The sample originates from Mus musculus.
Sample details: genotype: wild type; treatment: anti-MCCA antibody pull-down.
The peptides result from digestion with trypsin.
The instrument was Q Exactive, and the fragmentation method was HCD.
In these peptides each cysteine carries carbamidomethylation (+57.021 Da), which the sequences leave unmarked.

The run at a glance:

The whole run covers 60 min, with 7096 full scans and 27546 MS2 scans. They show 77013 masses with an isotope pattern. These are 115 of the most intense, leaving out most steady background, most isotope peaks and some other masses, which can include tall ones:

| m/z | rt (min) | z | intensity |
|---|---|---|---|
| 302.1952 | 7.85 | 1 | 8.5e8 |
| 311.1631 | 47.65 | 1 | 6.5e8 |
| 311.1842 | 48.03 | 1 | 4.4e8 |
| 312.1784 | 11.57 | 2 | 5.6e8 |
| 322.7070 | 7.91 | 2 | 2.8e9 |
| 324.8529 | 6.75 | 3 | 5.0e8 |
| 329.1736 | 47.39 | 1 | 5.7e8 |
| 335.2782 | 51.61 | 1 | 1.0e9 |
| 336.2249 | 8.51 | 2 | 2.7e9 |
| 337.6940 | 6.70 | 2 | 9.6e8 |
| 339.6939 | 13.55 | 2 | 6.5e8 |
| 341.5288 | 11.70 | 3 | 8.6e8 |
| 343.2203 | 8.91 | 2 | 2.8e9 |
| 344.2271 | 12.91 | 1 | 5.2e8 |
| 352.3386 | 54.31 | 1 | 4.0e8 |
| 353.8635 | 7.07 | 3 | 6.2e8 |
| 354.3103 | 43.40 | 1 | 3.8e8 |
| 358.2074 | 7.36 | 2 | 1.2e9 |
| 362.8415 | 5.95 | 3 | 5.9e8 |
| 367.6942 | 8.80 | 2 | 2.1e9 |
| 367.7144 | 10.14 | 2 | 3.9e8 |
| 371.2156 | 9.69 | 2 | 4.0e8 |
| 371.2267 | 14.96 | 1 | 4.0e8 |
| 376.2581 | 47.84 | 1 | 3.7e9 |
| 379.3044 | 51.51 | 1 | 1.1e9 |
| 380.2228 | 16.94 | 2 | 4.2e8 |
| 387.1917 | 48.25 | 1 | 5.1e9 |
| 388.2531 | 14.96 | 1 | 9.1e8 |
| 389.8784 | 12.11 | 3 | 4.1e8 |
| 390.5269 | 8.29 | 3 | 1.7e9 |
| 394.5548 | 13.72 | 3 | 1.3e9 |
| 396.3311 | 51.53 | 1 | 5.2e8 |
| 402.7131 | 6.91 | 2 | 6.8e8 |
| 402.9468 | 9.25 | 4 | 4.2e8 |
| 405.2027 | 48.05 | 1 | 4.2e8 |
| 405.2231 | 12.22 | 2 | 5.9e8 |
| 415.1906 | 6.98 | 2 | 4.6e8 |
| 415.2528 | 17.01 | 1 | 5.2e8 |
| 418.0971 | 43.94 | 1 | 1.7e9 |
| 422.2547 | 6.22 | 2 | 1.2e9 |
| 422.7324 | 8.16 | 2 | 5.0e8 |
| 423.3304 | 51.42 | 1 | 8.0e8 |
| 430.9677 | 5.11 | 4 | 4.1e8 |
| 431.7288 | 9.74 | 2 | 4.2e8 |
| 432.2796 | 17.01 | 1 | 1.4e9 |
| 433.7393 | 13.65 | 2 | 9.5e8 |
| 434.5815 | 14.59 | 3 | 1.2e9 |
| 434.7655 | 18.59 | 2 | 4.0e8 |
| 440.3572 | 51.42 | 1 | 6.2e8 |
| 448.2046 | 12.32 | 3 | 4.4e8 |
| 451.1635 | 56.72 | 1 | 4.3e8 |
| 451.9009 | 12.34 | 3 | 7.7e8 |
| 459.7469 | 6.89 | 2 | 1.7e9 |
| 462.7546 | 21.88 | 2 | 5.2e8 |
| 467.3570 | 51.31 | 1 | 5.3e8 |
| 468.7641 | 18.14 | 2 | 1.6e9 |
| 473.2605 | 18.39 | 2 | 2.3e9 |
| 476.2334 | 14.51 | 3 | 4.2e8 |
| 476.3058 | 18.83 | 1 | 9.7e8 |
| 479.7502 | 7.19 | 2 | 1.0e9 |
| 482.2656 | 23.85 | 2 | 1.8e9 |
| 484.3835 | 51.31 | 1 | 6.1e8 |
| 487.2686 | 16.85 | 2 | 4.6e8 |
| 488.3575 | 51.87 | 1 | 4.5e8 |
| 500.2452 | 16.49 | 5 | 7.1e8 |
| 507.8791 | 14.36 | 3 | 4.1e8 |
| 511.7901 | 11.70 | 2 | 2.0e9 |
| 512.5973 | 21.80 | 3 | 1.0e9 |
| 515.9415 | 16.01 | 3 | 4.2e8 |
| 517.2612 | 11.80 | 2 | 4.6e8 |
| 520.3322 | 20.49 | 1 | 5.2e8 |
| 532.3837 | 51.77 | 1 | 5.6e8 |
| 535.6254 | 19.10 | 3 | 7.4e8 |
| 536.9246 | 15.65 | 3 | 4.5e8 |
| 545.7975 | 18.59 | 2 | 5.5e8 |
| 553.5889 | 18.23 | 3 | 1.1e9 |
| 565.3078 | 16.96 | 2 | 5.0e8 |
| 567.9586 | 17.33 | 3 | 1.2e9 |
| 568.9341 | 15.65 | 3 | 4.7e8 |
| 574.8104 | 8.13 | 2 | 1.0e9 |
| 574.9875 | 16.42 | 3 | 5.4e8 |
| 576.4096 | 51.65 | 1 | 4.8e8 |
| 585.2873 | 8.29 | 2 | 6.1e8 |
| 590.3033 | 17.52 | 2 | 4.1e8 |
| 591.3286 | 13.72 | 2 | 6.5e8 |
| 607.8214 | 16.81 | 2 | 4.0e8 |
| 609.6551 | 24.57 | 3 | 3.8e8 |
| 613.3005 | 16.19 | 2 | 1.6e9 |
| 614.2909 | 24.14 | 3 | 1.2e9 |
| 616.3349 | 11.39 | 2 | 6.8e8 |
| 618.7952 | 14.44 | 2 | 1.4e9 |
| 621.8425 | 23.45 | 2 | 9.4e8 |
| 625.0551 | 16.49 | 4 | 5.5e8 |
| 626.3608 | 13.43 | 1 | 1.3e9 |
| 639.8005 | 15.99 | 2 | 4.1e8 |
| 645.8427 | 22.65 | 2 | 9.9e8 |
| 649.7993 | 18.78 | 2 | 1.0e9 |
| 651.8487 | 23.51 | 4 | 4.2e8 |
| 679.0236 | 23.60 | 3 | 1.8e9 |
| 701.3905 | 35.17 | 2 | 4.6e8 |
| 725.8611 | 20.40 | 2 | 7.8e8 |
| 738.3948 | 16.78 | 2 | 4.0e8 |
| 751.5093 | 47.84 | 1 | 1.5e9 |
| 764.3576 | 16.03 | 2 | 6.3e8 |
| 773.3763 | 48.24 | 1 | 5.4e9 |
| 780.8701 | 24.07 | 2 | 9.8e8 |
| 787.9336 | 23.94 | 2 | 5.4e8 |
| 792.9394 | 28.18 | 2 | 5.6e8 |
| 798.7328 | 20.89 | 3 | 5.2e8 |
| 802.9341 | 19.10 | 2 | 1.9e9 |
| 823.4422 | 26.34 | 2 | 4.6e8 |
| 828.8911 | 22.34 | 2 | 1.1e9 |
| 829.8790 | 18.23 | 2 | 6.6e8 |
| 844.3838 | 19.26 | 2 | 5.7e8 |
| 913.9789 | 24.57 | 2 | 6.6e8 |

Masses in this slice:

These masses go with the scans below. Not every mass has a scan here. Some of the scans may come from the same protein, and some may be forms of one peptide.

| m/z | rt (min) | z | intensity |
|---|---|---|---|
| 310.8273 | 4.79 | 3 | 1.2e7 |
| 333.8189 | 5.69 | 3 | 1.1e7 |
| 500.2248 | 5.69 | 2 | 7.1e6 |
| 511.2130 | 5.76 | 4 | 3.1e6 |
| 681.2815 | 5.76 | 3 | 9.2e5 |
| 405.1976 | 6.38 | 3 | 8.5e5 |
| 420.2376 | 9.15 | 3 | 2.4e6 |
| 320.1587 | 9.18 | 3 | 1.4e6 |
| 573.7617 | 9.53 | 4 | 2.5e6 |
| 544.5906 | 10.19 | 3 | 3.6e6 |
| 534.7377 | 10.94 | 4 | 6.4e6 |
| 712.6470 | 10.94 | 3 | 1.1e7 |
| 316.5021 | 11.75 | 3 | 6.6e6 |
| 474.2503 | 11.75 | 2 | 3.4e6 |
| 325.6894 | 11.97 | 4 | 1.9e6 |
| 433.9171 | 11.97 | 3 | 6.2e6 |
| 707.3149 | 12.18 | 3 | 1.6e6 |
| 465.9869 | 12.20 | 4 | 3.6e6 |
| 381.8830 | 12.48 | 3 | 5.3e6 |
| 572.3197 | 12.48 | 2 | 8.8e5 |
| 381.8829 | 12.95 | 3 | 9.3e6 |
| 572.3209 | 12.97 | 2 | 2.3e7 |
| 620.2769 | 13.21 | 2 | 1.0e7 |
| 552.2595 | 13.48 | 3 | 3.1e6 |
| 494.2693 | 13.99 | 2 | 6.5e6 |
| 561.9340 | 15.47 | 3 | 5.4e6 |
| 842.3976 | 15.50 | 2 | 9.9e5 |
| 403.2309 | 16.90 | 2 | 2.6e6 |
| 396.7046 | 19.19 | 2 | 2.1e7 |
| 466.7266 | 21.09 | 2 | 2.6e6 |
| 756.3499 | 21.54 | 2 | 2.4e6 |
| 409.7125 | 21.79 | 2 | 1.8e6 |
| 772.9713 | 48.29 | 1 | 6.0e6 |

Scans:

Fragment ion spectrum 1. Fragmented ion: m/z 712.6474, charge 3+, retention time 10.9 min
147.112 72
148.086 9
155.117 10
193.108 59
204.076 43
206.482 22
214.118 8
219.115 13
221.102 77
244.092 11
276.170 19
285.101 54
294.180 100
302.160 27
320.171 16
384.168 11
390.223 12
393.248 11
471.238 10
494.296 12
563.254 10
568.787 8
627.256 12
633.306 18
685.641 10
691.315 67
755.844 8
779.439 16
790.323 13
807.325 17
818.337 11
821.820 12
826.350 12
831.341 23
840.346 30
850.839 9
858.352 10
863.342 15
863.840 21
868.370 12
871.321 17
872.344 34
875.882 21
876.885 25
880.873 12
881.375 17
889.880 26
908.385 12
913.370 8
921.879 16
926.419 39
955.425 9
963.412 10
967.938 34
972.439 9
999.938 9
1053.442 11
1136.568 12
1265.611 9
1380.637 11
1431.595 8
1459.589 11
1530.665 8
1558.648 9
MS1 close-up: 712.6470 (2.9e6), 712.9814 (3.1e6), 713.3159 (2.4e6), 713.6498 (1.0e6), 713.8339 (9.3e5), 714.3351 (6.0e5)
Matched peaks: 294.180 -> y2 | 221.102 -> b2-CH4SO | 147.112 -> y1 | 691.315 -> precursor-CH4SO+++ | 285.101 -> b2 | 926.419 -> y15++ | 967.938 -> y16-CH4SO++ | 872.344 -> b14++ | 876.885 -> y14++ | 863.840 -> b14-NH3++ | 276.170 -> y2-H2O | 633.306 -> y10++ | 871.321 -> b7 | 807.325 -> b7-CH4SO | 921.879 -> b15++ | 320.171 -> b3-CH4SO | 779.439 -> y6 | 863.342 -> b14-H2O++ | 1136.568 -> y9 | 390.223 -> y6++ | 494.296 -> y4 | 821.820 -> b13++ | 627.256 -> b5 | 868.370 -> y14-NH3++ | 244.092 -> int. NE | 384.168 -> b3 | 393.248 -> y3 | 1380.637 -> y11 | 563.254 -> b5-CH4SO | 999.938 -> y16++ | 1265.611 -> y10 | 214.118 -> int. VN | 913.370 -> b15-NH3++ | 568.787 -> y9++
Top candidate: HM[+15.9949]VNEEDENQDRETVFK
Match confidence: 99%
Protein: Nexilin (Nexn, Q7TPW1)

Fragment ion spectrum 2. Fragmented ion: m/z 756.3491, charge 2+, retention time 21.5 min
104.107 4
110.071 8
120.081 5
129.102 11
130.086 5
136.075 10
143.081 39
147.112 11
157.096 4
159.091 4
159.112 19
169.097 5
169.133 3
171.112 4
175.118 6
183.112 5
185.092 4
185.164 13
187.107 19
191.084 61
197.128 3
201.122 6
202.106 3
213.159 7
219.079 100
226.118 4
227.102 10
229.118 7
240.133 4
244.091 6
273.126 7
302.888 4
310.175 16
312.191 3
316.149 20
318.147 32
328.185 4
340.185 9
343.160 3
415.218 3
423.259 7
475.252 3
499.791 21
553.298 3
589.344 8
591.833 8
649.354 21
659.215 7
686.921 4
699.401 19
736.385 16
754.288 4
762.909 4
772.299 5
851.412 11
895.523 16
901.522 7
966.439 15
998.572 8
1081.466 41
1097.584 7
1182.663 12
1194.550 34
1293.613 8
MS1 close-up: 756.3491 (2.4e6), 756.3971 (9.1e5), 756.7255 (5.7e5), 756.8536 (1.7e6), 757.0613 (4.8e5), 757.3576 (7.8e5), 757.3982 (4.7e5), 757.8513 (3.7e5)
Matched peaks: 219.079 -> b2 | 191.084 -> a2 | 1081.466 -> y9 | 1194.550 -> y10 | 318.147 -> b3 | 649.354 -> y5 | 310.175 -> y2 | 736.385 -> y6 | 966.439 -> y8 | 185.164 -> int. VL-CO | 129.102 -> y1-H2O | 147.112 -> y1 | 851.412 -> y7 | 227.102 -> int. PE | 136.075 -> Imm-Y | 340.185 -> int. PEI | 1293.613 -> y11 | 213.159 -> int. VL | 229.118 -> int. LD | 423.259 -> y3 | 201.122 -> int. LD-CO | 130.086 -> y1-NH3 | 328.185 -> int. VLD | 185.092 -> int. SP | 157.096 -> int. SP-CO
Top candidate: SMVLDDDSPEIYK
Match confidence: 99%
Protein: Nexilin (Nexn, Q7TPW1)
Probably mixed in: SVEVSDPVPAGDLVK, charge 2, m/z 756.40; its peaks: 187.107 -> b2 | 316.149 -> b3 | 415.218 -> b4 | 699.401 -> y7 | 895.523 -> y9 | 1097.584 -> y11

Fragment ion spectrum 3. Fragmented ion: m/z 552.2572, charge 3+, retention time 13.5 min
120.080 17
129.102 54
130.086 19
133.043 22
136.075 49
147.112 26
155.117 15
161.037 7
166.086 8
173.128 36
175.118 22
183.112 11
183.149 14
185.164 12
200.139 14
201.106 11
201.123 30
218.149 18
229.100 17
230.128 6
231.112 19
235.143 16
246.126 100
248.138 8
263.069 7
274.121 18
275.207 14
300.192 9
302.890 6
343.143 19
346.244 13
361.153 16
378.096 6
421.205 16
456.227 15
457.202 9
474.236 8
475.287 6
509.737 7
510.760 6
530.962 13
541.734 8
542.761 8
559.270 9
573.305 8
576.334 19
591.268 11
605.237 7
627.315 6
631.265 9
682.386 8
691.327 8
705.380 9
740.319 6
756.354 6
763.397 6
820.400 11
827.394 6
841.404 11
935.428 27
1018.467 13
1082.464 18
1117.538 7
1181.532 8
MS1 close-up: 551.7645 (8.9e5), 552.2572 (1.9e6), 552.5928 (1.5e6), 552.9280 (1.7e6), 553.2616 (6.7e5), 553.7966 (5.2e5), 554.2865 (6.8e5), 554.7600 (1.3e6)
Matched peaks: 246.126 -> a2 | 129.102 -> y1-H2O | 173.128 -> int. LS-CO | 201.123 -> int. LS | 935.428 -> y8 | 147.112 -> y1 | 133.043 -> a1 | 576.334 -> y5 | 130.086 -> y1-NH3 | 343.143 -> b3-H2O | 274.121 -> b2 | 1082.464 -> y9 | 361.153 -> b3 | 456.227 -> b4-H2O | 200.139 -> int. AK | 275.207 -> y2 | 346.244 -> y3 | 1018.467 -> y9-CH4SO | 820.400 -> y7 | 591.268 -> y10++ | 183.112 -> int. LS-H2O | 705.380 -> y6 | 300.192 -> int. SLV | 559.270 -> y10-CH4SO++ | 541.734 -> y9++ | 474.236 -> b4 | 691.327 -> y12++ | 573.305 -> b5 | 1181.532 -> y10 | 509.737 -> y9-CH4SO++ | 263.069 -> int. M[+15.9949]D | 1117.538 -> y10-CH4SO | 378.096 -> int. M[+15.9949]DD | 475.287 -> y4
Top candidate: CLSLVM[+15.9949]DDETEAKK
Match confidence: 99%
Protein: Nexilin (Nexn, Q7TPW1)

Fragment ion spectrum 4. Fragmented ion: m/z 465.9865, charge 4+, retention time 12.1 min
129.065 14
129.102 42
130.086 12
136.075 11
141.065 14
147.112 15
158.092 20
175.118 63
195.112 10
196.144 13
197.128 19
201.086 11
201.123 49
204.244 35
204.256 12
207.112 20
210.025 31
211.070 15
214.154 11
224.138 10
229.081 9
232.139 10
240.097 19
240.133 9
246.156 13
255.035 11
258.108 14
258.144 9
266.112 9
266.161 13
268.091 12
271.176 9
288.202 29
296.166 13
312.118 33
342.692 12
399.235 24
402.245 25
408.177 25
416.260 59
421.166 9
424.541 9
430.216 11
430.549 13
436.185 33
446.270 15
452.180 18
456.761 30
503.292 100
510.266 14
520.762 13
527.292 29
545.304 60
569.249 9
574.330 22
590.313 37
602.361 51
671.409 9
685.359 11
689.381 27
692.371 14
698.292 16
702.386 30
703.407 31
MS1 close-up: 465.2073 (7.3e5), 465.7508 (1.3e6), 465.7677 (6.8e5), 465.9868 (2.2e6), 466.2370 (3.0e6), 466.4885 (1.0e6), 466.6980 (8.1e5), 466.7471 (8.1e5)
Matched peaks: 175.118 -> y1 | 545.304 -> y4 | 416.260 -> y3 | 527.292 -> y4-H2O | 288.202 -> y2 | 399.235 -> y3-NH3 | 158.092 -> y1-NH3 | 692.371 -> y5 | 266.161 -> b2 | 520.762 -> b8++ | 271.176 -> y2-NH3
Top candidate: HKLEM[+15.9949]EKQEFEQLR
Match confidence: 98%
Protein: Nexilin (Nexn, Q7TPW1)

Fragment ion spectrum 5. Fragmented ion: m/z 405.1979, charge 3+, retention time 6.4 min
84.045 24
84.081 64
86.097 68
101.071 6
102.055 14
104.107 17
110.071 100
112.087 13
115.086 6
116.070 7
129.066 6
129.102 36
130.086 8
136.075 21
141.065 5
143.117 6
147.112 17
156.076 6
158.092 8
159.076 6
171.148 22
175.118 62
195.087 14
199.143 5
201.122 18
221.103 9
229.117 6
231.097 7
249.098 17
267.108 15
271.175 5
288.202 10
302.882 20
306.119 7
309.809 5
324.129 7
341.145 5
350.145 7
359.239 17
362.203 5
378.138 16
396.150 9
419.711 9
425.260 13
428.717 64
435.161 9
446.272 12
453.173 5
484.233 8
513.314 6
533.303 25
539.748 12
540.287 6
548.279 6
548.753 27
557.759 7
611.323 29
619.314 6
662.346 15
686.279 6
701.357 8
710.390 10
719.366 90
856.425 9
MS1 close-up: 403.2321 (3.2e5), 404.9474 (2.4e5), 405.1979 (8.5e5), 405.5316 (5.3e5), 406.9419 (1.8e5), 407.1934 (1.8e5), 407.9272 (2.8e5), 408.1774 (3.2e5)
Matched peaks: 110.071 -> Imm-H | 719.366 -> y7 | 86.097 -> Imm-L/I | 428.717 -> y8++ | 175.118 -> y1 | 548.753 -> y10-H2O++ | 533.303 -> y5 | 84.045 -> Imm-E-H2O | 201.122 -> a2 | 249.098 -> int. EH-H2O | 359.239 -> y3 | 378.138 -> int. EEH-H2O | 662.346 -> y6 | 267.108 -> int. EH | 102.055 -> Imm-E | 195.087 -> int. HG | 112.087 -> Imm-R-NH3 | 446.272 -> y4 | 288.202 -> y2 | 856.425 -> y8 | 396.150 -> int. EEH | 419.711 -> y8-H2O++ | 158.092 -> y1-NH3 | 484.233 -> y9-H2O++ | 701.357 -> y7-H2O | 557.759 -> y10++ | 306.119 -> int. EHG-H2O | 324.129 -> int. EHG | 159.076 -> int. SA | 229.117 -> b2 | 453.173 -> int. EEHG | 341.145 -> b6++ | 141.065 -> int. SA-H2O | 271.175 -> y2-NH3
Top candidate: VEEHGESSALR
Match confidence: 99%
Protein: Obscurin (Obscn, A2AAJ9)

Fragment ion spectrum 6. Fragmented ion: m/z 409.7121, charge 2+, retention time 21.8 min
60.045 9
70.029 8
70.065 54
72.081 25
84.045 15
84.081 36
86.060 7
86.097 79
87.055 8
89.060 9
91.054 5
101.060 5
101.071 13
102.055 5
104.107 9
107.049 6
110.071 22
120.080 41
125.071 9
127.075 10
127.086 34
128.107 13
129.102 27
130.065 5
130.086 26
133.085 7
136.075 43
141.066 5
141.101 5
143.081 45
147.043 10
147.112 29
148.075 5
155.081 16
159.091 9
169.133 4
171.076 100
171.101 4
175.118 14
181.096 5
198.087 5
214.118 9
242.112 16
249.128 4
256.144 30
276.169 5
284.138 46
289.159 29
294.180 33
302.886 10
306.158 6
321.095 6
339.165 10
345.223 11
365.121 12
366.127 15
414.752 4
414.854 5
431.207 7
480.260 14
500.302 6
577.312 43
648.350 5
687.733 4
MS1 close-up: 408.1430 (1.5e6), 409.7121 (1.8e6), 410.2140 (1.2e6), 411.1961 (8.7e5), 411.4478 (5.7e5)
Matched peaks: 171.076 -> b2 | 70.065 -> Imm-P | 284.138 -> int. PW | 143.081 -> a2 | 577.312 -> y4 | 120.080 -> Imm-F | 84.081 -> Imm-K-NH3 | 294.180 -> y2 | 256.144 -> int. PW-CO | 289.159 -> y4++ | 147.112 -> y1 | 129.102 -> y1-H2O | 130.086 -> y1-NH3 | 242.112 -> b3 | 480.260 -> y3 | 339.165 -> b4 | 60.045 -> Imm-S | 159.091 -> Imm-W | 214.118 -> a3 | 86.060 -> a1 | 431.207 -> int. PWF | 276.169 -> y2-H2O | 648.350 -> y5
Top candidate: [+26.0157]-SGAPWFK
Match confidence: 85%
Protein: Nexilin (Nexn, Q7TPW1)

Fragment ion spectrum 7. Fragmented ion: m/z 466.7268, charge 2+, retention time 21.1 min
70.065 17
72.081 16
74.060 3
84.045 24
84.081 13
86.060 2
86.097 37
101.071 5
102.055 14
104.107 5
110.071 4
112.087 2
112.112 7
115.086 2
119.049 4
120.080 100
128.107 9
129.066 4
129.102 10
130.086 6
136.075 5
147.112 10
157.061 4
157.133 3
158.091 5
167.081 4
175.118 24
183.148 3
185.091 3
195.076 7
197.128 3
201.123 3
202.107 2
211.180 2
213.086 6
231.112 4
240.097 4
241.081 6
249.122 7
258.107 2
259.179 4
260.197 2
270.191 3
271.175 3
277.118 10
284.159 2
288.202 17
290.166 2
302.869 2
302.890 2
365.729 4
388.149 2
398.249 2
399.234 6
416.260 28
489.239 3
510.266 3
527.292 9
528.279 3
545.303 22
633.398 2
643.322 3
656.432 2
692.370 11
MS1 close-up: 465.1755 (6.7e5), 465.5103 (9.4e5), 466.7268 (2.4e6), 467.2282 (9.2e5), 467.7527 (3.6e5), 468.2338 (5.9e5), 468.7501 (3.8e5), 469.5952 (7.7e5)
Against scan 4, the neutral mass is about 928.48 Da lighter. Shared peaks include scan 4's y1, y2, y3, y4 and y5.
Matched peaks: 120.080 -> Imm-F | 86.097 -> Imm-L/I | 416.260 -> y3 | 175.118 -> y1 | 84.045 -> a1 | 545.303 -> y4 | 288.202 -> y2 | 102.055 -> Imm-E | 692.370 -> y5 | 277.118 -> int. EF | 527.292 -> y4-H2O | 249.122 -> int. EF-CO | 213.086 -> a2 | 399.234 -> y3-NH3 | 241.081 -> b2 | 101.071 -> Imm-Q | 158.091 -> y1-NH3 | 240.097 -> int. EQ-H2O | 271.175 -> y2-NH3 | 270.191 -> y2-H2O | 528.279 -> y4-NH3 | 258.107 -> int. EQ | 398.249 -> y3-H2O | 112.087 -> Imm-R-NH3 | 388.149 -> b3
Top candidate: [-17.0265]-QEFEQLR
Match confidence: 99%
Protein: Nexilin (Nexn, Q7TPW1)

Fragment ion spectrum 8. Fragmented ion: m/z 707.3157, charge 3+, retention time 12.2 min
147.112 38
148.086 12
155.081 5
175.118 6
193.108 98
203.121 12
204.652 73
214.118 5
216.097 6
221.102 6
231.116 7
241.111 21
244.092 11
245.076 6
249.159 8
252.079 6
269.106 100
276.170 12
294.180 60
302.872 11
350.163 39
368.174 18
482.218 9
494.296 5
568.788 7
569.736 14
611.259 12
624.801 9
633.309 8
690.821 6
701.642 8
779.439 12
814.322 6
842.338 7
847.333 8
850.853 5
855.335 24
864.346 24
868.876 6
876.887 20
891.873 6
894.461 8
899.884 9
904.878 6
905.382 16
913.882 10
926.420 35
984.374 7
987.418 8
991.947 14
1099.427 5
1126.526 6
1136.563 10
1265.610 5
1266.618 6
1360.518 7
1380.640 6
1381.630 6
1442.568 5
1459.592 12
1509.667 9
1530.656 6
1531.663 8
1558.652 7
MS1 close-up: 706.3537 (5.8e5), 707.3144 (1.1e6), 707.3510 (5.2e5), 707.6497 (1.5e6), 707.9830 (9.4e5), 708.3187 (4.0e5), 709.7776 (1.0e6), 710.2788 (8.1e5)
Compared with scan 1, this peptide measures about 16.00 Da lighter. The peaks in common include that scan's y6, y9, y9++, y10, y10++, y11, y14++ and y15++. Moved by the same mass, divided by the ion's charge: that scan's b2 to 269.106, b3 to 368.174, b5 to 611.259, b7 to 855.335, b14++ to 864.346.
Matched peaks: 269.106 -> b2 | 294.180 -> y2 | 350.163 -> b3-H2O | 147.112 -> y1 | 926.420 -> y15++ | 864.346 -> b14++ | 855.335 -> b7 | 241.111 -> a2 | 876.887 -> y14++ | 368.174 -> b3 | 991.947 -> y16++ | 276.170 -> y2-H2O | 611.259 -> b5 | 779.439 -> y6 | 203.121 -> int. MV-CO | 244.092 -> int. NE | 913.882 -> b15++ | 1136.563 -> y9 | 482.218 -> b4 | 1509.667 -> y12 | 624.801 -> y10-NH3++ | 633.309 -> y10++ | 701.642 -> precursor-NH3+++ | 987.418 -> b16++ | 894.461 -> y7 | 231.116 -> int. MV | 568.788 -> y9++ | 984.374 -> b8 | 690.821 -> y11++ | 904.878 -> b15-H2O++ | 1380.640 -> y11 | 245.076 -> int. ED | 1266.618 -> y10 M+1 | 216.097 -> int. NE-CO | 494.296 -> y4 | 1265.610 -> y10 | 214.118 -> int. VN
Top candidate: HMVNEEDENQDRETVFK
Match confidence: 99%
Protein: Nexilin (Nexn, Q7TPW1)

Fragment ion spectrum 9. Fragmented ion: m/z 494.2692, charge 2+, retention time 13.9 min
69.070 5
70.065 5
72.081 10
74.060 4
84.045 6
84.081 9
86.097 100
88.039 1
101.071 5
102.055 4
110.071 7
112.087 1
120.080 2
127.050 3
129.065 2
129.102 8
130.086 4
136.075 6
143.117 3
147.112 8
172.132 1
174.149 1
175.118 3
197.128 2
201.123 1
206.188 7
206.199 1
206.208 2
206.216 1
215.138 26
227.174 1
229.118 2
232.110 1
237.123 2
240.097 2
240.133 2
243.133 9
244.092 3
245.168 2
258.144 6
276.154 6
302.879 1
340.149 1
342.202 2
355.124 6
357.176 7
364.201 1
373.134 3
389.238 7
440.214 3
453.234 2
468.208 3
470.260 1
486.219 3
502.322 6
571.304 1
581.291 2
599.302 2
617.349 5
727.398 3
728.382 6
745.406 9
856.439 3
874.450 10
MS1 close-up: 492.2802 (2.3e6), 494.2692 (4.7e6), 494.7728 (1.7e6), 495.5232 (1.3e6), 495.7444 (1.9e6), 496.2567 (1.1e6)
Matched peaks: 86.097 -> Imm-L/I | 215.138 -> a2 | 874.450 -> y7 | 243.133 -> b2 | 745.406 -> y6 | 84.081 -> Imm-K-NH3 | 147.112 -> y1 | 129.102 -> y1-H2O | 389.238 -> y3 | 357.176 -> int. QDL | 84.045 -> Imm-E-H2O | 502.322 -> y4 | 728.382 -> y6-NH3 | 276.154 -> y2 | 258.144 -> y2-H2O | 355.124 -> int. EQD-H2O | 617.349 -> y5 | 101.071 -> Imm-Q | 130.086 -> y1-NH3 | 102.055 -> Imm-E | 244.092 -> int. QD | 486.219 -> b4 | 468.208 -> b4-H2O | 856.439 -> y7-H2O | 727.398 -> y6-H2O | 373.134 -> int. EQD | 599.302 -> b5 | 342.202 -> int. DLL | 229.118 -> int. DL | 581.291 -> b5-H2O | 364.201 -> y6-H2O++ | 470.260 -> int. QDLL | 88.039 -> Imm-D | 571.304 -> a5 | 201.123 -> int. DL-CO | 227.174 -> int. LL
Top candidate: IEQDLLEK
Match confidence: 99%
Protein: Nexilin (Nexn, Q7TPW1)

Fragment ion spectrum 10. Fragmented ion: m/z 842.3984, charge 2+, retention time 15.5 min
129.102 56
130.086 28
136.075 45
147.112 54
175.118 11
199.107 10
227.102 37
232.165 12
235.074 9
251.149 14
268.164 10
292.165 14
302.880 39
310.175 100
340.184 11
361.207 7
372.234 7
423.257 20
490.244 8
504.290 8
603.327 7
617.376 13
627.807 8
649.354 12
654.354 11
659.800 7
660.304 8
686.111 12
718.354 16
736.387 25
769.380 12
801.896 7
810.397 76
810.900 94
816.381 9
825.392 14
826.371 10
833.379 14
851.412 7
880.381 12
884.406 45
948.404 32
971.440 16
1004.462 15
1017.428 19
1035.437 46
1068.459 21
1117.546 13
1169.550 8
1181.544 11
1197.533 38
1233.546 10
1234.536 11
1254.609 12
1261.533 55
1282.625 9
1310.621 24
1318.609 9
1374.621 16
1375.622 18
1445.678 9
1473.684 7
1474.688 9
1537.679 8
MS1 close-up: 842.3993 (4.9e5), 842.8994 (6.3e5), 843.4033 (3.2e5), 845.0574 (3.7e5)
Compared with scan 2, this peptide measures about 172.10 Da heavier. Shared peaks include scan 2's y1, y2, y3, y5, y6 and y7. Shifted by that mass: scan 2's b3 to 490.244 (b4 here).
Matched peaks: 310.175 -> y2 | 810.900 -> precursor-CH4SO++ M+1 | 810.397 -> precursor-CH4SO++ | 129.102 -> y1-H2O | 1261.533 -> b11 | 147.112 -> y1 | 1035.437 -> b9 | 136.075 -> Imm-Y | 884.406 -> b8-CH4SO | 1197.533 -> b11-CH4SO | 948.404 -> b8 | 130.086 -> y1-NH3 | 736.387 -> y6 | 1310.621 -> b12-CH4SO | 423.257 -> y3 | 1017.428 -> b9-H2O | 1375.622 -> b12 M+1 | 1374.621 -> b12 | 971.440 -> b9-CH4SO | 718.354 -> b6 | 833.379 -> b7 | 292.165 -> y2-H2O | 769.380 -> b7-CH4SO | 649.354 -> y5 | 654.354 -> b6-CH4SO | 340.184 -> int. PEI | 1233.546 -> a11 | 1474.688 -> b13-CH4SO M+1 | 1537.679 -> b13 | 490.244 -> b4 | 851.412 -> y7 | 603.327 -> b5 | 1473.684 -> b13-CH4SO
Top candidate: RSM[+15.9949]VLDDDSPEIYK
Match confidence: 99%
Protein: Nexilin (Nexn, Q7TPW1)

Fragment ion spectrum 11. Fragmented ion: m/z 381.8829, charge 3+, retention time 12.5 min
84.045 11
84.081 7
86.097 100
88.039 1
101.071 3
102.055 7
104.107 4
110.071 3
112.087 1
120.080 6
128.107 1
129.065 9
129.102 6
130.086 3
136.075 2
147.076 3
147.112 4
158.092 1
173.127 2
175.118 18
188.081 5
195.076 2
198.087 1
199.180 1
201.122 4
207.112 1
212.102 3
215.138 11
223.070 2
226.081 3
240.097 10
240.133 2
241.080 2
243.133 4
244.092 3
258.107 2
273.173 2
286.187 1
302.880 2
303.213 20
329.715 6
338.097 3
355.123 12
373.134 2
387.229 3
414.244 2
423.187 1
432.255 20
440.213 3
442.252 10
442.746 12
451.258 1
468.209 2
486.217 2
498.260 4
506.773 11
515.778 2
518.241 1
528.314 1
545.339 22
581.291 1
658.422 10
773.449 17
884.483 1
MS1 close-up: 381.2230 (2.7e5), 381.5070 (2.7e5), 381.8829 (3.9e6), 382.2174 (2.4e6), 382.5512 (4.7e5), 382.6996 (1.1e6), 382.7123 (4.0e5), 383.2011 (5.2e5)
Relative to scan 9, the neutral mass is about 156.10 Da heavier. Shared peaks include scan 9's b2 and b4. Shifted by that mass: scan 9's y1 to 303.213 (y2 here), y2 to 432.255 (y3 here), y3 to 545.339 (y4 here), y4 to 658.422 (y5 here), y5 to 773.449 (y6 here).
Matched peaks: 86.097 -> Imm-L/I | 545.339 -> y4 | 432.255 -> y3 | 303.213 -> y2 | 175.118 -> y1 | 773.449 -> y6 | 355.123 -> int. EQD-H2O | 442.746 -> y7-NH3++ | 84.045 -> Imm-E-H2O | 215.138 -> a2 | 506.773 -> y8-H2O++ | 658.422 -> y5 | 240.097 -> int. EQ-H2O | 442.252 -> y7-H2O++ | 84.081 -> Imm-K-NH3 | 102.055 -> Imm-E | 329.715 -> y5++ | 243.133 -> b2 | 244.092 -> int. QD | 101.071 -> Imm-Q | 387.229 -> y6++ | 515.778 -> y8++ | 468.209 -> b4-H2O | 414.244 -> y3-H2O | 273.173 -> y4++ | 373.134 -> int. EQD | 258.107 -> int. EQ | 486.217 -> b4 | 112.087 -> Imm-R-NH3 | 158.092 -> y1-NH3 | 88.039 -> Imm-D | 528.314 -> y4-NH3 | 286.187 -> y2-NH3 | 581.291 -> b5-H2O | 451.258 -> y7++ | 884.483 -> y7-NH3
Top candidate: IEQDLLEKR
Match confidence: 99%
Protein: Nexilin (Nexn, Q7TPW1)

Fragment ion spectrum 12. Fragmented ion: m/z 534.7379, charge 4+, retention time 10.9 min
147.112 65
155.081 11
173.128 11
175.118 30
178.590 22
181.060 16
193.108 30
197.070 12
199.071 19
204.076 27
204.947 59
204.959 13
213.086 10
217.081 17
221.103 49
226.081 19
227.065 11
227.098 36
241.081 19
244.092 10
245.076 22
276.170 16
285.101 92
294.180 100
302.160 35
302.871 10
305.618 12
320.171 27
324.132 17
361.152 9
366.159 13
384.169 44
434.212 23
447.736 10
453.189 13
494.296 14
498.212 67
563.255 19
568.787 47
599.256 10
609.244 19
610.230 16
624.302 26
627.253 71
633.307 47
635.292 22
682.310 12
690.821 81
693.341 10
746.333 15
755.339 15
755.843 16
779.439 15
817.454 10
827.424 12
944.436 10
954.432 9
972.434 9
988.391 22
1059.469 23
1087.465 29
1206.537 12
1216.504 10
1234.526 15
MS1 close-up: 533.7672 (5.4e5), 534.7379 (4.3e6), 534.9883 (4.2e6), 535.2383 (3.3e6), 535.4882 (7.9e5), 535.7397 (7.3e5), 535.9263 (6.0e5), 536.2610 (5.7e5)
Same neutral mass as scan 1, in a different charge state and at about the same time. Recurring here: that scan's b3, b5, y1, y2, y4, y6, y9++ and y10++.
Matched peaks: 294.180 -> y2 | 285.101 -> b2 | 690.821 -> y11++ | 627.253 -> b5 | 498.212 -> b4 | 147.112 -> y1 | 221.103 -> b2-CH4SO | 568.787 -> y9++ | 633.307 -> y10++ | 384.169 -> b3 | 320.171 -> b3-CH4SO | 624.302 -> y10-H2O++ | 434.212 -> b4-CH4SO | 245.076 -> int. ED | 609.244 -> b5-H2O | 563.255 -> b5-CH4SO | 226.081 -> int. NE-H2O | 217.081 -> int. ED-CO | 755.843 -> y12++ M+1 | 610.230 -> b5-NH3 | 276.170 -> y2-H2O | 755.339 -> y12++ | 746.333 -> y12-H2O++ | 779.439 -> y6 | 494.296 -> y4 | 366.159 -> b3-H2O | 305.618 -> b5-NH3++ | 682.310 -> y11-NH3++ | 227.065 -> int. ED-H2O | 244.092 -> int. NE | 599.256 -> a5 | 447.736 -> y7++ | 361.152 -> int. M[+15.9949]VN
Top candidate: HM[+15.9949]VNEEDENQDRETVFK
Match confidence: 99%
Protein: Nexilin (Nexn, Q7TPW1)

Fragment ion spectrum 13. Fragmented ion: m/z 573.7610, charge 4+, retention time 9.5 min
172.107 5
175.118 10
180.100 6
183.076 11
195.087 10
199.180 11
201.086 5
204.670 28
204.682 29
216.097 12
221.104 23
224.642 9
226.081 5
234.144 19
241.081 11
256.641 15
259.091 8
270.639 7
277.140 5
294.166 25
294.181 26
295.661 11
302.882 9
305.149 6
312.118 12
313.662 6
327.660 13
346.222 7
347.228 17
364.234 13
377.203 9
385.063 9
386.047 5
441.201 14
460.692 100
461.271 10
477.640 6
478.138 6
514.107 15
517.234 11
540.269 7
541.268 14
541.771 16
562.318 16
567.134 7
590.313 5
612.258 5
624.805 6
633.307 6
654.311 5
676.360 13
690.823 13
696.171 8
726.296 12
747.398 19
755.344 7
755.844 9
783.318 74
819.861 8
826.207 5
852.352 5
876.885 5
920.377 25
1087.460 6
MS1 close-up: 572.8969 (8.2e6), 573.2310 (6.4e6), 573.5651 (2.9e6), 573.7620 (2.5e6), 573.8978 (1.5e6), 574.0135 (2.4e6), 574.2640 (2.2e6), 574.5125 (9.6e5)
Relative to scan 12, the neutral mass is about 156.09 Da heavier. Shared peaks include that scan's y2, y10++, y11++ and y12++. Shifted by that mass: that scan's b2 to 441.201 (b3 here), b3 to 540.269 (b4 here), b4 to 654.311 (b5 here).
Matched peaks: 294.181 -> y2 | 294.166 -> b2 | 221.104 -> b3++ | 441.201 -> b3 | 327.660 -> b5++ | 690.823 -> y11++ | 377.203 -> b3-CH4SO | 755.844 -> y12++ M+1 | 819.861 -> y13++ | 270.639 -> b4++ | 755.344 -> y12++ | 540.269 -> b4 | 633.307 -> y10++ | 654.311 -> b5 | 590.313 -> b5-CH4SO | 876.885 -> y14++ | 277.140 -> b2-NH3
Top candidate: RHM[+15.9949]VNEEDENQDRETVFK
Match confidence: 90%
Protein: Nexilin (Nexn, Q7TPW1)

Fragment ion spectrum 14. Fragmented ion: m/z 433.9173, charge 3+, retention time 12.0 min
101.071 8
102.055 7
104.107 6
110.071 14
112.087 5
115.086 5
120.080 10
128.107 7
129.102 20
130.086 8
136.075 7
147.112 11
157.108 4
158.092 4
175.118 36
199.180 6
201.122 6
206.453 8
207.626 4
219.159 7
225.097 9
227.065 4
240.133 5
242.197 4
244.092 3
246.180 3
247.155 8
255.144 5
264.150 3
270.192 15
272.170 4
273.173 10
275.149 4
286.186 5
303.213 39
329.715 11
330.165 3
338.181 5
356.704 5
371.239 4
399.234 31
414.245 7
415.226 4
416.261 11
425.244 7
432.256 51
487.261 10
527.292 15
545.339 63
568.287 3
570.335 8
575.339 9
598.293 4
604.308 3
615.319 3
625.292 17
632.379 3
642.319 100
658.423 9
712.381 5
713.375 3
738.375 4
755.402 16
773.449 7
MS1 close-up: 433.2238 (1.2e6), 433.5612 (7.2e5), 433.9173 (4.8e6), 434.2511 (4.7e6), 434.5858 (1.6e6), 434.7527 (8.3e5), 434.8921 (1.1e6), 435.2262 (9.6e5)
Against scan 11, the neutral mass is about 156.10 Da heavier. Shared peaks include scan 11's y1, y2, y3, y4, y4++, y5, y5++ and y6. Moved by the same mass: that scan's b2 to 399.234 (b3 here), b4 to 642.319 (b5 here).
Matched peaks: 642.319 -> b5 | 545.339 -> y4 | 432.256 -> y3 | 303.213 -> y2 | 175.118 -> y1 | 399.234 -> b3 | 625.292 -> b5-NH3 | 755.402 -> b6 | 270.192 -> b2 | 527.292 -> b4 | 329.715 -> y5++ | 273.173 -> y4++ | 658.423 -> y5 | 101.071 -> Imm-Q | 102.055 -> Imm-E | 773.449 -> y6 | 414.245 -> y3-H2O | 286.186 -> y2-NH3 | 112.087 -> Imm-R-NH3 | 255.144 -> b4-H2O++ | 242.197 -> a2 | 158.092 -> y1-NH3 | 157.108 -> y1-H2O | 371.239 -> a3 | 738.375 -> b6-NH3 | 415.226 -> y3-NH3 | 207.626 -> y3-H2O++ | 264.150 -> b4++ | 244.092 -> int. QD
Top candidate: RIEQDLLEKR
Match confidence: 99%
Protein: Nexilin (Nexn, Q7TPW1)

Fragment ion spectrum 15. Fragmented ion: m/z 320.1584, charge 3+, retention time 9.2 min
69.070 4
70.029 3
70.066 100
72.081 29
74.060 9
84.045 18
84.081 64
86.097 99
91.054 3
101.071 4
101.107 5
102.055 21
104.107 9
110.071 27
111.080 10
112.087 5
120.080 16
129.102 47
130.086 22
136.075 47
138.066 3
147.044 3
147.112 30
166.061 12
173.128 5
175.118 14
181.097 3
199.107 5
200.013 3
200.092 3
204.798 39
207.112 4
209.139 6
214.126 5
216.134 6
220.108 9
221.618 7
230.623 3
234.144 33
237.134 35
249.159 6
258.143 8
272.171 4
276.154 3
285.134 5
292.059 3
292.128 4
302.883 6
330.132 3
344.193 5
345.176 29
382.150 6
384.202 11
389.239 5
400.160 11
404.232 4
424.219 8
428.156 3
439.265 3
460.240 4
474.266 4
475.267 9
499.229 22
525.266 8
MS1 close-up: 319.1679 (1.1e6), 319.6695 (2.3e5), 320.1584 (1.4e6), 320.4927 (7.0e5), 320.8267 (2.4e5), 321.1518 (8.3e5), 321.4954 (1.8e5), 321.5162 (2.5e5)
Matched peaks: 70.066 -> Imm-P | 84.081 -> Imm-K-NH3 | 129.102 -> y1-H2O | 237.134 -> b2 | 234.144 -> y2 | 147.112 -> y1 | 345.176 -> y3-H2O | 72.081 -> Imm-V | 110.071 -> Imm-H | 130.086 -> y1-NH3 | 499.229 -> b4 | 102.055 -> Imm-E | 84.045 -> Imm-E-H2O | 120.080 -> Imm-F | 400.160 -> int. HFD | 384.202 -> b3 | 74.060 -> y1++ | 221.618 -> y4-H2O++ | 216.134 -> y2-H2O | 209.139 -> a2 | 285.134 -> int. HF | 101.107 -> Imm-K | 460.240 -> y4 | 230.623 -> y4++
Top candidate: VHFDPESK
Match confidence: 99%
Protein: Elongation factor G, mitochondrial (Gfm1, Q8K0D5)

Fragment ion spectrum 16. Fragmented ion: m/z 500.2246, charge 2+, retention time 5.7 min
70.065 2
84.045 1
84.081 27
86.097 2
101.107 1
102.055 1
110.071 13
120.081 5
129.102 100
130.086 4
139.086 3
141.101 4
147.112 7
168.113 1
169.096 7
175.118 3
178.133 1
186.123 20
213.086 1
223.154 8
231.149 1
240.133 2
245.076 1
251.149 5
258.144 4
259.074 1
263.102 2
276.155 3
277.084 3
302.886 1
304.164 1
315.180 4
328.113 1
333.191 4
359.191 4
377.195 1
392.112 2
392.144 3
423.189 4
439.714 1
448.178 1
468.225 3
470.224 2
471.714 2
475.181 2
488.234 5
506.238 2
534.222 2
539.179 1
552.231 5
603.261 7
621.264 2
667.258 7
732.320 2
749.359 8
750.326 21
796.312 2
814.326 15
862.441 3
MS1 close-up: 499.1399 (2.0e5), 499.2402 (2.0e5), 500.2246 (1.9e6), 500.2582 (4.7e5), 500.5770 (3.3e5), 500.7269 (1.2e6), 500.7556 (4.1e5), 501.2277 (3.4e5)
Matched peaks: 129.102 -> y1-H2O | 84.081 -> Imm-K-NH3 | 750.326 -> y6-CH4SO | 186.123 -> b2 | 814.326 -> y6 | 169.096 -> b2-NH3 | 147.112 -> y1 | 667.258 -> y5 | 603.261 -> y5-CH4SO | 552.231 -> y4 | 488.234 -> y4-CH4SO | 120.081 -> Imm-F | 359.191 -> y3-CH4SO | 130.086 -> y1-NH3 | 258.144 -> y2-H2O | 333.191 -> b3 | 315.180 -> b3-H2O | 423.189 -> y3 | 392.144 -> int. FDE | 276.155 -> y2 | 468.225 -> precursor-CH4SO++ | 471.714 -> y7++ | 534.222 -> y4-H2O | 392.112 -> int. DEM[+15.9949] | 796.312 -> y6-H2O | 539.179 -> int. FDEM[+15.9949] | 168.113 -> b2-H2O | 101.107 -> Imm-K | 102.055 -> Imm-E | 84.045 -> Imm-E-H2O | 439.714 -> y7-CH4SO++
Top candidate: GKFDEM[+15.9949]EK
Match confidence: 99%
Protein: Nexilin (Nexn, Q7TPW1)

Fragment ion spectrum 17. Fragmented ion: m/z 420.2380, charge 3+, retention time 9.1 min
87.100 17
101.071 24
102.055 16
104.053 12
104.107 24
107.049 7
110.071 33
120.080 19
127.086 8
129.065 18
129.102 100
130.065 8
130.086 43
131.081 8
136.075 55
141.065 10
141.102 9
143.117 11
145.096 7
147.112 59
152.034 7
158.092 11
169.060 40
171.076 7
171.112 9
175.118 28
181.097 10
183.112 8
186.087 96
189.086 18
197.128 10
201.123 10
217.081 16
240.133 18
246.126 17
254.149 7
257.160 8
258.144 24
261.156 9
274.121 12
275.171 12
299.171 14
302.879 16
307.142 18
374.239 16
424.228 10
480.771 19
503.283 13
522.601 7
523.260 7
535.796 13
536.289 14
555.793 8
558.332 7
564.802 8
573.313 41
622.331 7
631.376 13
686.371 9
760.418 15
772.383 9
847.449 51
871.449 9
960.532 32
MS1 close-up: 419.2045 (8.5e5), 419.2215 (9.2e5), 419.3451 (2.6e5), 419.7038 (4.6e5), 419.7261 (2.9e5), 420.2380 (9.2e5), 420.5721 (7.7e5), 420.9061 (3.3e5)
Matched peaks: 129.102 -> y1-H2O | 147.112 -> y1 | 847.449 -> y7 | 130.086 -> y1-NH3 | 573.313 -> y10++ | 960.532 -> y8 | 101.071 -> Imm-Q | 258.144 -> y2-NH3 | 480.771 -> y8++ | 102.055 -> Imm-E | 374.239 -> y3 | 760.418 -> y6 | 536.289 -> y9-NH3++ | 299.171 -> b3 | 631.376 -> y5 | 535.796 -> y9-H2O++ | 503.283 -> y4 | 275.171 -> y2 | 143.117 -> a2 | 424.228 -> y7++ | 171.112 -> b2 | 564.802 -> y10-NH3++ | 257.160 -> y2-H2O
Top candidate: IGQLSEKEVQK
Match confidence: 99%
Protein: Nexilin (Nexn, Q7TPW1)

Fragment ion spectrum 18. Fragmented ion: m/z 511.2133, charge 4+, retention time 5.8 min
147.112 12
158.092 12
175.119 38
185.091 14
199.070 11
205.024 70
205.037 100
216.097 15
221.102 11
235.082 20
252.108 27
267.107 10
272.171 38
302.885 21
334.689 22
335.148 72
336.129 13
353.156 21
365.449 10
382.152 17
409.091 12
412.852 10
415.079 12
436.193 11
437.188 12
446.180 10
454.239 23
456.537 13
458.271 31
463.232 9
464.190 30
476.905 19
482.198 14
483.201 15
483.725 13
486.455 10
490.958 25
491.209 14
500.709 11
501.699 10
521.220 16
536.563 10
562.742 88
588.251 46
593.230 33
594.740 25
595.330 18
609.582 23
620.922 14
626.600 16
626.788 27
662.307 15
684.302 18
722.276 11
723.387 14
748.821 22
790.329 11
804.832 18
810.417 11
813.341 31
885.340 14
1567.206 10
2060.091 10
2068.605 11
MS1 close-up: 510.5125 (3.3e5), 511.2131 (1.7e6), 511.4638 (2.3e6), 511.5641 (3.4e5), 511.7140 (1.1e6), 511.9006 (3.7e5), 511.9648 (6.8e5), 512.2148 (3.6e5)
Matched peaks: 562.742 -> y8-CH4SO++ | 335.148 -> y2 | 175.119 -> y1 | 593.230 -> y4 | 464.190 -> y3 | 594.740 -> y8++ | 609.582 -> y13+++ | 353.156 -> b3 | 521.220 -> y7++ | 216.097 -> b2 | 885.340 -> y6 | 482.198 -> b4 | 336.129 -> b3-NH3 | 158.092 -> y1-NH3 | 722.276 -> y5 | 199.070 -> b2-NH3 | 446.180 -> y3-H2O
Top candidate: TNHEEDKM[+15.9949]RYEEECR
Match confidence: 99%
Protein: Nexilin (Nexn, Q7TPW1)

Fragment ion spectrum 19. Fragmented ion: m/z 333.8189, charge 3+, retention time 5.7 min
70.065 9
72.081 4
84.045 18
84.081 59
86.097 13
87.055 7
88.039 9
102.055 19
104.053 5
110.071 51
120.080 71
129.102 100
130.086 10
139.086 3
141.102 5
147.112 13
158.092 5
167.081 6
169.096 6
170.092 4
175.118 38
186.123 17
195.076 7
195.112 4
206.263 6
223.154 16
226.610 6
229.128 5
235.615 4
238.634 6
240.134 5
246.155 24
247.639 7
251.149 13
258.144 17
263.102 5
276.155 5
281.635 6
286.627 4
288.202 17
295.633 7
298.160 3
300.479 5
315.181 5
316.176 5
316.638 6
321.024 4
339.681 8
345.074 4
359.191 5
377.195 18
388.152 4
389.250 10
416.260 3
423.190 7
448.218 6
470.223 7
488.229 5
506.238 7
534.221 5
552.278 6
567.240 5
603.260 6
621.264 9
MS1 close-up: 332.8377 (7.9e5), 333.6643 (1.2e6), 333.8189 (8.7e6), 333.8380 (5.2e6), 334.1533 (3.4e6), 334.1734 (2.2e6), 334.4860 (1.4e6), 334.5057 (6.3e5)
The same neutral mass as scan 16, at another charge and at about the same time. Recurring here: that scan's b2, y1, y2 and y3.
Matched peaks: 129.102 -> y1-H2O | 120.080 -> Imm-F | 84.081 -> Imm-K-NH3 | 102.055 -> Imm-E | 84.045 -> Imm-E-H2O | 186.123 -> b2 | 258.144 -> y2-H2O | 147.112 -> y1 | 130.086 -> y1-NH3 | 88.039 -> Imm-D | 423.190 -> y3 | 448.218 -> b4 | 603.260 -> y5-CH4SO | 169.096 -> b2-NH3 | 104.053 -> Imm-M | 276.155 -> y2 | 158.092 -> b3-H2O++ | 534.221 -> y4-H2O | 315.181 -> b3-H2O | 359.191 -> y3-CH4SO
Top candidate: GKFDEM[+15.9949]EK
Match confidence: 99%
Protein: Nexilin (Nexn, Q7TPW1)

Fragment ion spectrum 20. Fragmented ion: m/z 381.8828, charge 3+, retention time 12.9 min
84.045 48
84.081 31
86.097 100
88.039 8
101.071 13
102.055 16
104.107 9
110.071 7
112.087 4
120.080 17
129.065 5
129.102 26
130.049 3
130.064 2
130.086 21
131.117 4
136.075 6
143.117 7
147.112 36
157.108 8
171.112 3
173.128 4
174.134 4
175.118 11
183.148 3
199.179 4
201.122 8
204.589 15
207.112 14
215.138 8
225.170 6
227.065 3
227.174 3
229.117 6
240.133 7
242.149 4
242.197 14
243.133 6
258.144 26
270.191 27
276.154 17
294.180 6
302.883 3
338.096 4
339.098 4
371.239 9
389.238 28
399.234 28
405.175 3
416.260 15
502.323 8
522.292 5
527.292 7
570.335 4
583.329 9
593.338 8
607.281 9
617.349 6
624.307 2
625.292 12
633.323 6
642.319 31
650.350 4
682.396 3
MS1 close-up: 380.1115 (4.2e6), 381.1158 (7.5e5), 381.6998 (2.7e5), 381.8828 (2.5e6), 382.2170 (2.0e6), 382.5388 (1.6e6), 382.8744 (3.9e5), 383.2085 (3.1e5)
Relative to scan 9, the neutral mass is about 156.10 Da heavier. The peaks in common include that scan's y1, y2, y3, y4 and y5. Moved by the same mass: that scan's b2 to 399.234 (b3 here), b4 to 642.319 (b5 here).
Matched peaks: 86.097 -> Imm-L/I | 84.045 -> Imm-E-H2O | 147.112 -> y1 | 84.081 -> Imm-K-NH3 | 642.319 -> b5 | 389.238 -> y3 | 399.234 -> b3 | 270.191 -> b2 | 129.102 -> y1-H2O | 258.144 -> y2-H2O | 130.086 -> y1-NH3 | 276.154 -> y2 | 102.055 -> Imm-E | 242.197 -> a2 | 101.071 -> Imm-Q | 625.292 -> b5-NH3 | 371.239 -> a3 | 201.122 -> int. DL-CO | 502.323 -> y4 | 215.138 -> int. IE-CO | 88.039 -> Imm-D | 527.292 -> b4 | 617.349 -> y5 | 243.133 -> int. IE | 229.117 -> int. DL | 112.087 -> Imm-R-NH3 | 199.179 -> int. LL-CO | 227.174 -> int. LL | 624.307 -> b5-H2O
Top candidate: RIEQDLLEK
Match confidence: 99%
Protein: Nexilin (Nexn, Q7TPW1)

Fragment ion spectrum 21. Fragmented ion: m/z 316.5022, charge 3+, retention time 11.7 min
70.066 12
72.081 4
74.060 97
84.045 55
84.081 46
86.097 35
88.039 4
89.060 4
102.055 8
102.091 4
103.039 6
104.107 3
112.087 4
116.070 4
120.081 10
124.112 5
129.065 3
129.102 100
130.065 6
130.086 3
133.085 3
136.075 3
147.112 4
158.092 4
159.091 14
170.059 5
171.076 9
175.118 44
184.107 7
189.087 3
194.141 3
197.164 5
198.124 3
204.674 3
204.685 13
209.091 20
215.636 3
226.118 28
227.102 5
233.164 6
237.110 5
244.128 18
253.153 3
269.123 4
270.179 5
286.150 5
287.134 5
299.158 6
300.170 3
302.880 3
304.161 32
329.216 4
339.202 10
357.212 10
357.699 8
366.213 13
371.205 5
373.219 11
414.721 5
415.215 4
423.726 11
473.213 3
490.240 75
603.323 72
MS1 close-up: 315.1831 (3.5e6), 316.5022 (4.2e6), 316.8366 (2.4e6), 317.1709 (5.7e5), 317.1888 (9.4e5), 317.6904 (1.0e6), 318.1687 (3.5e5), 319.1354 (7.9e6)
Matched peaks: 74.060 -> a1 | 490.240 -> y3 | 603.323 -> y4 | 84.045 -> Imm-E-H2O | 84.081 -> Imm-K-NH3 | 175.118 -> y1 | 86.097 -> Imm-L/I | 304.161 -> y2 | 244.128 -> int. DK | 159.091 -> Imm-W | 366.213 -> y5++ | 423.726 -> y6++ | 357.212 -> int. DKL | 357.699 -> y5-NH3++ | 102.055 -> Imm-E | 286.150 -> y2-H2O | 287.134 -> y2-NH3 | 237.110 -> y3-NH3++ | 414.721 -> y6-H2O++ | 158.092 -> y1-NH3 | 88.039 -> Imm-D | 112.087 -> Imm-R-NH3 | 415.215 -> y6-NH3++ | 300.170 -> int. LW | 473.213 -> y3-NH3 | 189.087 -> a2
Top candidate: TDKLWER
Match confidence: 99%
Protein: ATP-dependent RNA helicase DDX1 (Ddx1, Q91VR5)

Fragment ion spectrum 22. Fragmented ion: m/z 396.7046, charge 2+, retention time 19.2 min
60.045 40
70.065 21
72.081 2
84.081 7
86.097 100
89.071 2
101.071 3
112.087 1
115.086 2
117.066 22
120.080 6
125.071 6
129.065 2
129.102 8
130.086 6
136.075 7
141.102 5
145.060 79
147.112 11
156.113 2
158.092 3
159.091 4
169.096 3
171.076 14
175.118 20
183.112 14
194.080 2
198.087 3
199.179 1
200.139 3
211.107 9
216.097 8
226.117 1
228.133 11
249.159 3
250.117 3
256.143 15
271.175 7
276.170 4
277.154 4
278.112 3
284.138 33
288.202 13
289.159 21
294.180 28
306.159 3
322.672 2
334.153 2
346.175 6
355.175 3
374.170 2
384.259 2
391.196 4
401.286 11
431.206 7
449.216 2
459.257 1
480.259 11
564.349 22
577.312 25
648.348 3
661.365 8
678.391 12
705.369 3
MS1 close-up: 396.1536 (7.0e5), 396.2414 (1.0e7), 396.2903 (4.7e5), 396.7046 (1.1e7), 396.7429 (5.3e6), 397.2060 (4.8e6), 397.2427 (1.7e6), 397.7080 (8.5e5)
Compared with scan 6, this peptide measures about 26.01 Da lighter. Shared peaks include that scan's y1, y2, y3, y4, y4++ and y5. Shifted by that mass: scan 6's b2 to 145.060, b3 to 216.097.
Matched peaks: 145.060 -> b2 | 60.045 -> a1 | 284.138 -> int. PW | 294.180 -> y2 | 577.312 -> y4 | 117.066 -> a2 | 70.065 -> Imm-P | 289.159 -> y4++ | 256.143 -> int. PW-CO | 147.112 -> y1 | 480.259 -> y3 | 216.097 -> b3 | 129.102 -> y1-H2O | 431.206 -> int. PWF | 84.081 -> Imm-K-NH3 | 130.086 -> y1-NH3 | 120.080 -> Imm-F | 141.102 -> int. AP-CO | 277.154 -> y2-NH3 | 276.170 -> y2-H2O | 159.091 -> Imm-W | 101.071 -> int. GA-CO | 306.159 -> int. WF-CO | 169.096 -> int. AP | 705.369 -> y6 | 648.348 -> y5 | 198.087 -> b3-H2O | 355.175 -> int. APW | 129.065 -> int. GA | 334.153 -> int. WF | 226.117 -> int. GAP
Top candidate: SGAPWFK
Match confidence: 99%
Protein: Nexilin (Nexn, Q7TPW1)

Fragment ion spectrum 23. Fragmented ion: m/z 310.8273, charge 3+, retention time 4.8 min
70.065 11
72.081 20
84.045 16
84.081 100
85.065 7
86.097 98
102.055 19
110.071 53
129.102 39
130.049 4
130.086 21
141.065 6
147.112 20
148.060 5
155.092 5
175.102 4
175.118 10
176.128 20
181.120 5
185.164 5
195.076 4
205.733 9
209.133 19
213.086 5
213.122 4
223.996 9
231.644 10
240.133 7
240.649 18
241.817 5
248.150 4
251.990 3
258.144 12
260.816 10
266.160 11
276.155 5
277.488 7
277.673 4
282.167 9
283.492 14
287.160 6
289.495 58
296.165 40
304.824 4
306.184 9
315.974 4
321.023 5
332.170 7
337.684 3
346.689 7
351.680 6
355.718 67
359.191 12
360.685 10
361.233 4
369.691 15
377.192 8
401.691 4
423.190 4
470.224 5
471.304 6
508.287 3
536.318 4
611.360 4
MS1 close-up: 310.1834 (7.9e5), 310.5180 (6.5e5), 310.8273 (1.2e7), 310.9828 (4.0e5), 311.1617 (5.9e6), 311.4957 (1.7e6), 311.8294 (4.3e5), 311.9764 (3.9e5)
Matched peaks: 84.081 -> Imm-K-NH3 | 86.097 -> Imm-L/I | 289.495 -> precursor-CH4SO+++ | 110.071 -> Imm-H | 129.102 -> y1-H2O | 130.086 -> y1-NH3 | 147.112 -> y1 | 102.055 -> Imm-E | 84.045 -> Imm-E-H2O | 258.144 -> y2-H2O | 359.191 -> y3-CH4SO | 266.160 -> b2 | 276.155 -> y2 | 181.120 -> b3-H2O++ | 361.233 -> b3-H2O | 423.190 -> y3 | 304.824 -> precursor-H2O+++ | 248.150 -> b2-H2O | 508.287 -> b4
Top candidate: HKLEM[+15.9949]EK
Match confidence: 99%
Protein: Nexilin (Nexn, Q7TPW1)

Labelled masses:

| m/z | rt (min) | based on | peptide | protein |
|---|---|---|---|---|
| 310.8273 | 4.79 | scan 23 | HKLEM[+15.9949]EK | Nexn |
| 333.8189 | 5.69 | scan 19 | GKFDEM[+15.9949]EK | Nexn |
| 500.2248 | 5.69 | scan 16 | GKFDEM[+15.9949]EK | Nexn |
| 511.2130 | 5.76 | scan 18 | TNHEEDKM[+15.9949]RYEEECR | Nexn |
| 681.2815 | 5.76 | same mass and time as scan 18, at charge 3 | TNHEEDKM[+15.9949]RYEEECR | Nexn |
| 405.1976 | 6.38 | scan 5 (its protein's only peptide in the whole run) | VEEHGESSALR | Obscn (rests on one peptide) |
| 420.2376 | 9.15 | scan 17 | IGQLSEKEVQK | Nexn |
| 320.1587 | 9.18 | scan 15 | VHFDPESK | Gfm1 |
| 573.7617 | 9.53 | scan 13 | RHM[+15.9949]VNEEDENQDRETVFK | Nexn |
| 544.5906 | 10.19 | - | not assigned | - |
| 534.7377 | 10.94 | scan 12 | HM[+15.9949]VNEEDENQDRETVFK | Nexn |
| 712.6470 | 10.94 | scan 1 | HM[+15.9949]VNEEDENQDRETVFK | Nexn |
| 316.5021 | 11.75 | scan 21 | TDKLWER | Ddx1 |
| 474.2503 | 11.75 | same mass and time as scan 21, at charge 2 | TDKLWER | Ddx1 |
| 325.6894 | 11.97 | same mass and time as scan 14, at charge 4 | RIEQDLLEKR | Nexn |
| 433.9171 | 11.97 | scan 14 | RIEQDLLEKR | Nexn |
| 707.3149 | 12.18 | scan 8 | HMVNEEDENQDRETVFK | Nexn |
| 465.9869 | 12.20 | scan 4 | HKLEM[+15.9949]EKQEFEQLR | Nexn |
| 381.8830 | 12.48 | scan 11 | IEQDLLEKR | Nexn |
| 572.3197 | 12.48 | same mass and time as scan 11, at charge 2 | IEQDLLEKR | Nexn |
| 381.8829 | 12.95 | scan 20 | RIEQDLLEK | Nexn |
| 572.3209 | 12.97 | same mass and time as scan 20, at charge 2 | RIEQDLLEK | Nexn |
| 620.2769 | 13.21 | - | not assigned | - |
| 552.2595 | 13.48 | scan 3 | CLSLVM[+15.9949]DDETEAKK | Nexn |
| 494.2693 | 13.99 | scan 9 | IEQDLLEK | Nexn |
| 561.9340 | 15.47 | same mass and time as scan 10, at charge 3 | RSM[+15.9949]VLDDDSPEIYK | Nexn |
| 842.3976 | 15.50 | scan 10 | RSM[+15.9949]VLDDDSPEIYK | Nexn |
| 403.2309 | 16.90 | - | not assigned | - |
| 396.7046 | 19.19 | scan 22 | SGAPWFK | Nexn |
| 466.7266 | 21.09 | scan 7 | [-17.0265]-QEFEQLR | Nexn |
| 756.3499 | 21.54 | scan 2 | SMVLDDDSPEIYK | Nexn |
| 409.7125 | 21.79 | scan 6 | [+26.0157]-SGAPWFK | Nexn |
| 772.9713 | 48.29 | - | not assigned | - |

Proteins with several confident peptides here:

- Scans 1, 2, 3, 4, 6, 7, 8, 9, 10, 11, 12, 13, 14, 16, 17, 18, 19, 20, 22 and 23: 16 peptides of Nexilin (Nexn, Q7TPW1). These scans cover residues 40-47, 64-73, 136-150, 157-170, 217-234, 280-293, 330-343, 386-396 and 510-516 of its 607 residues.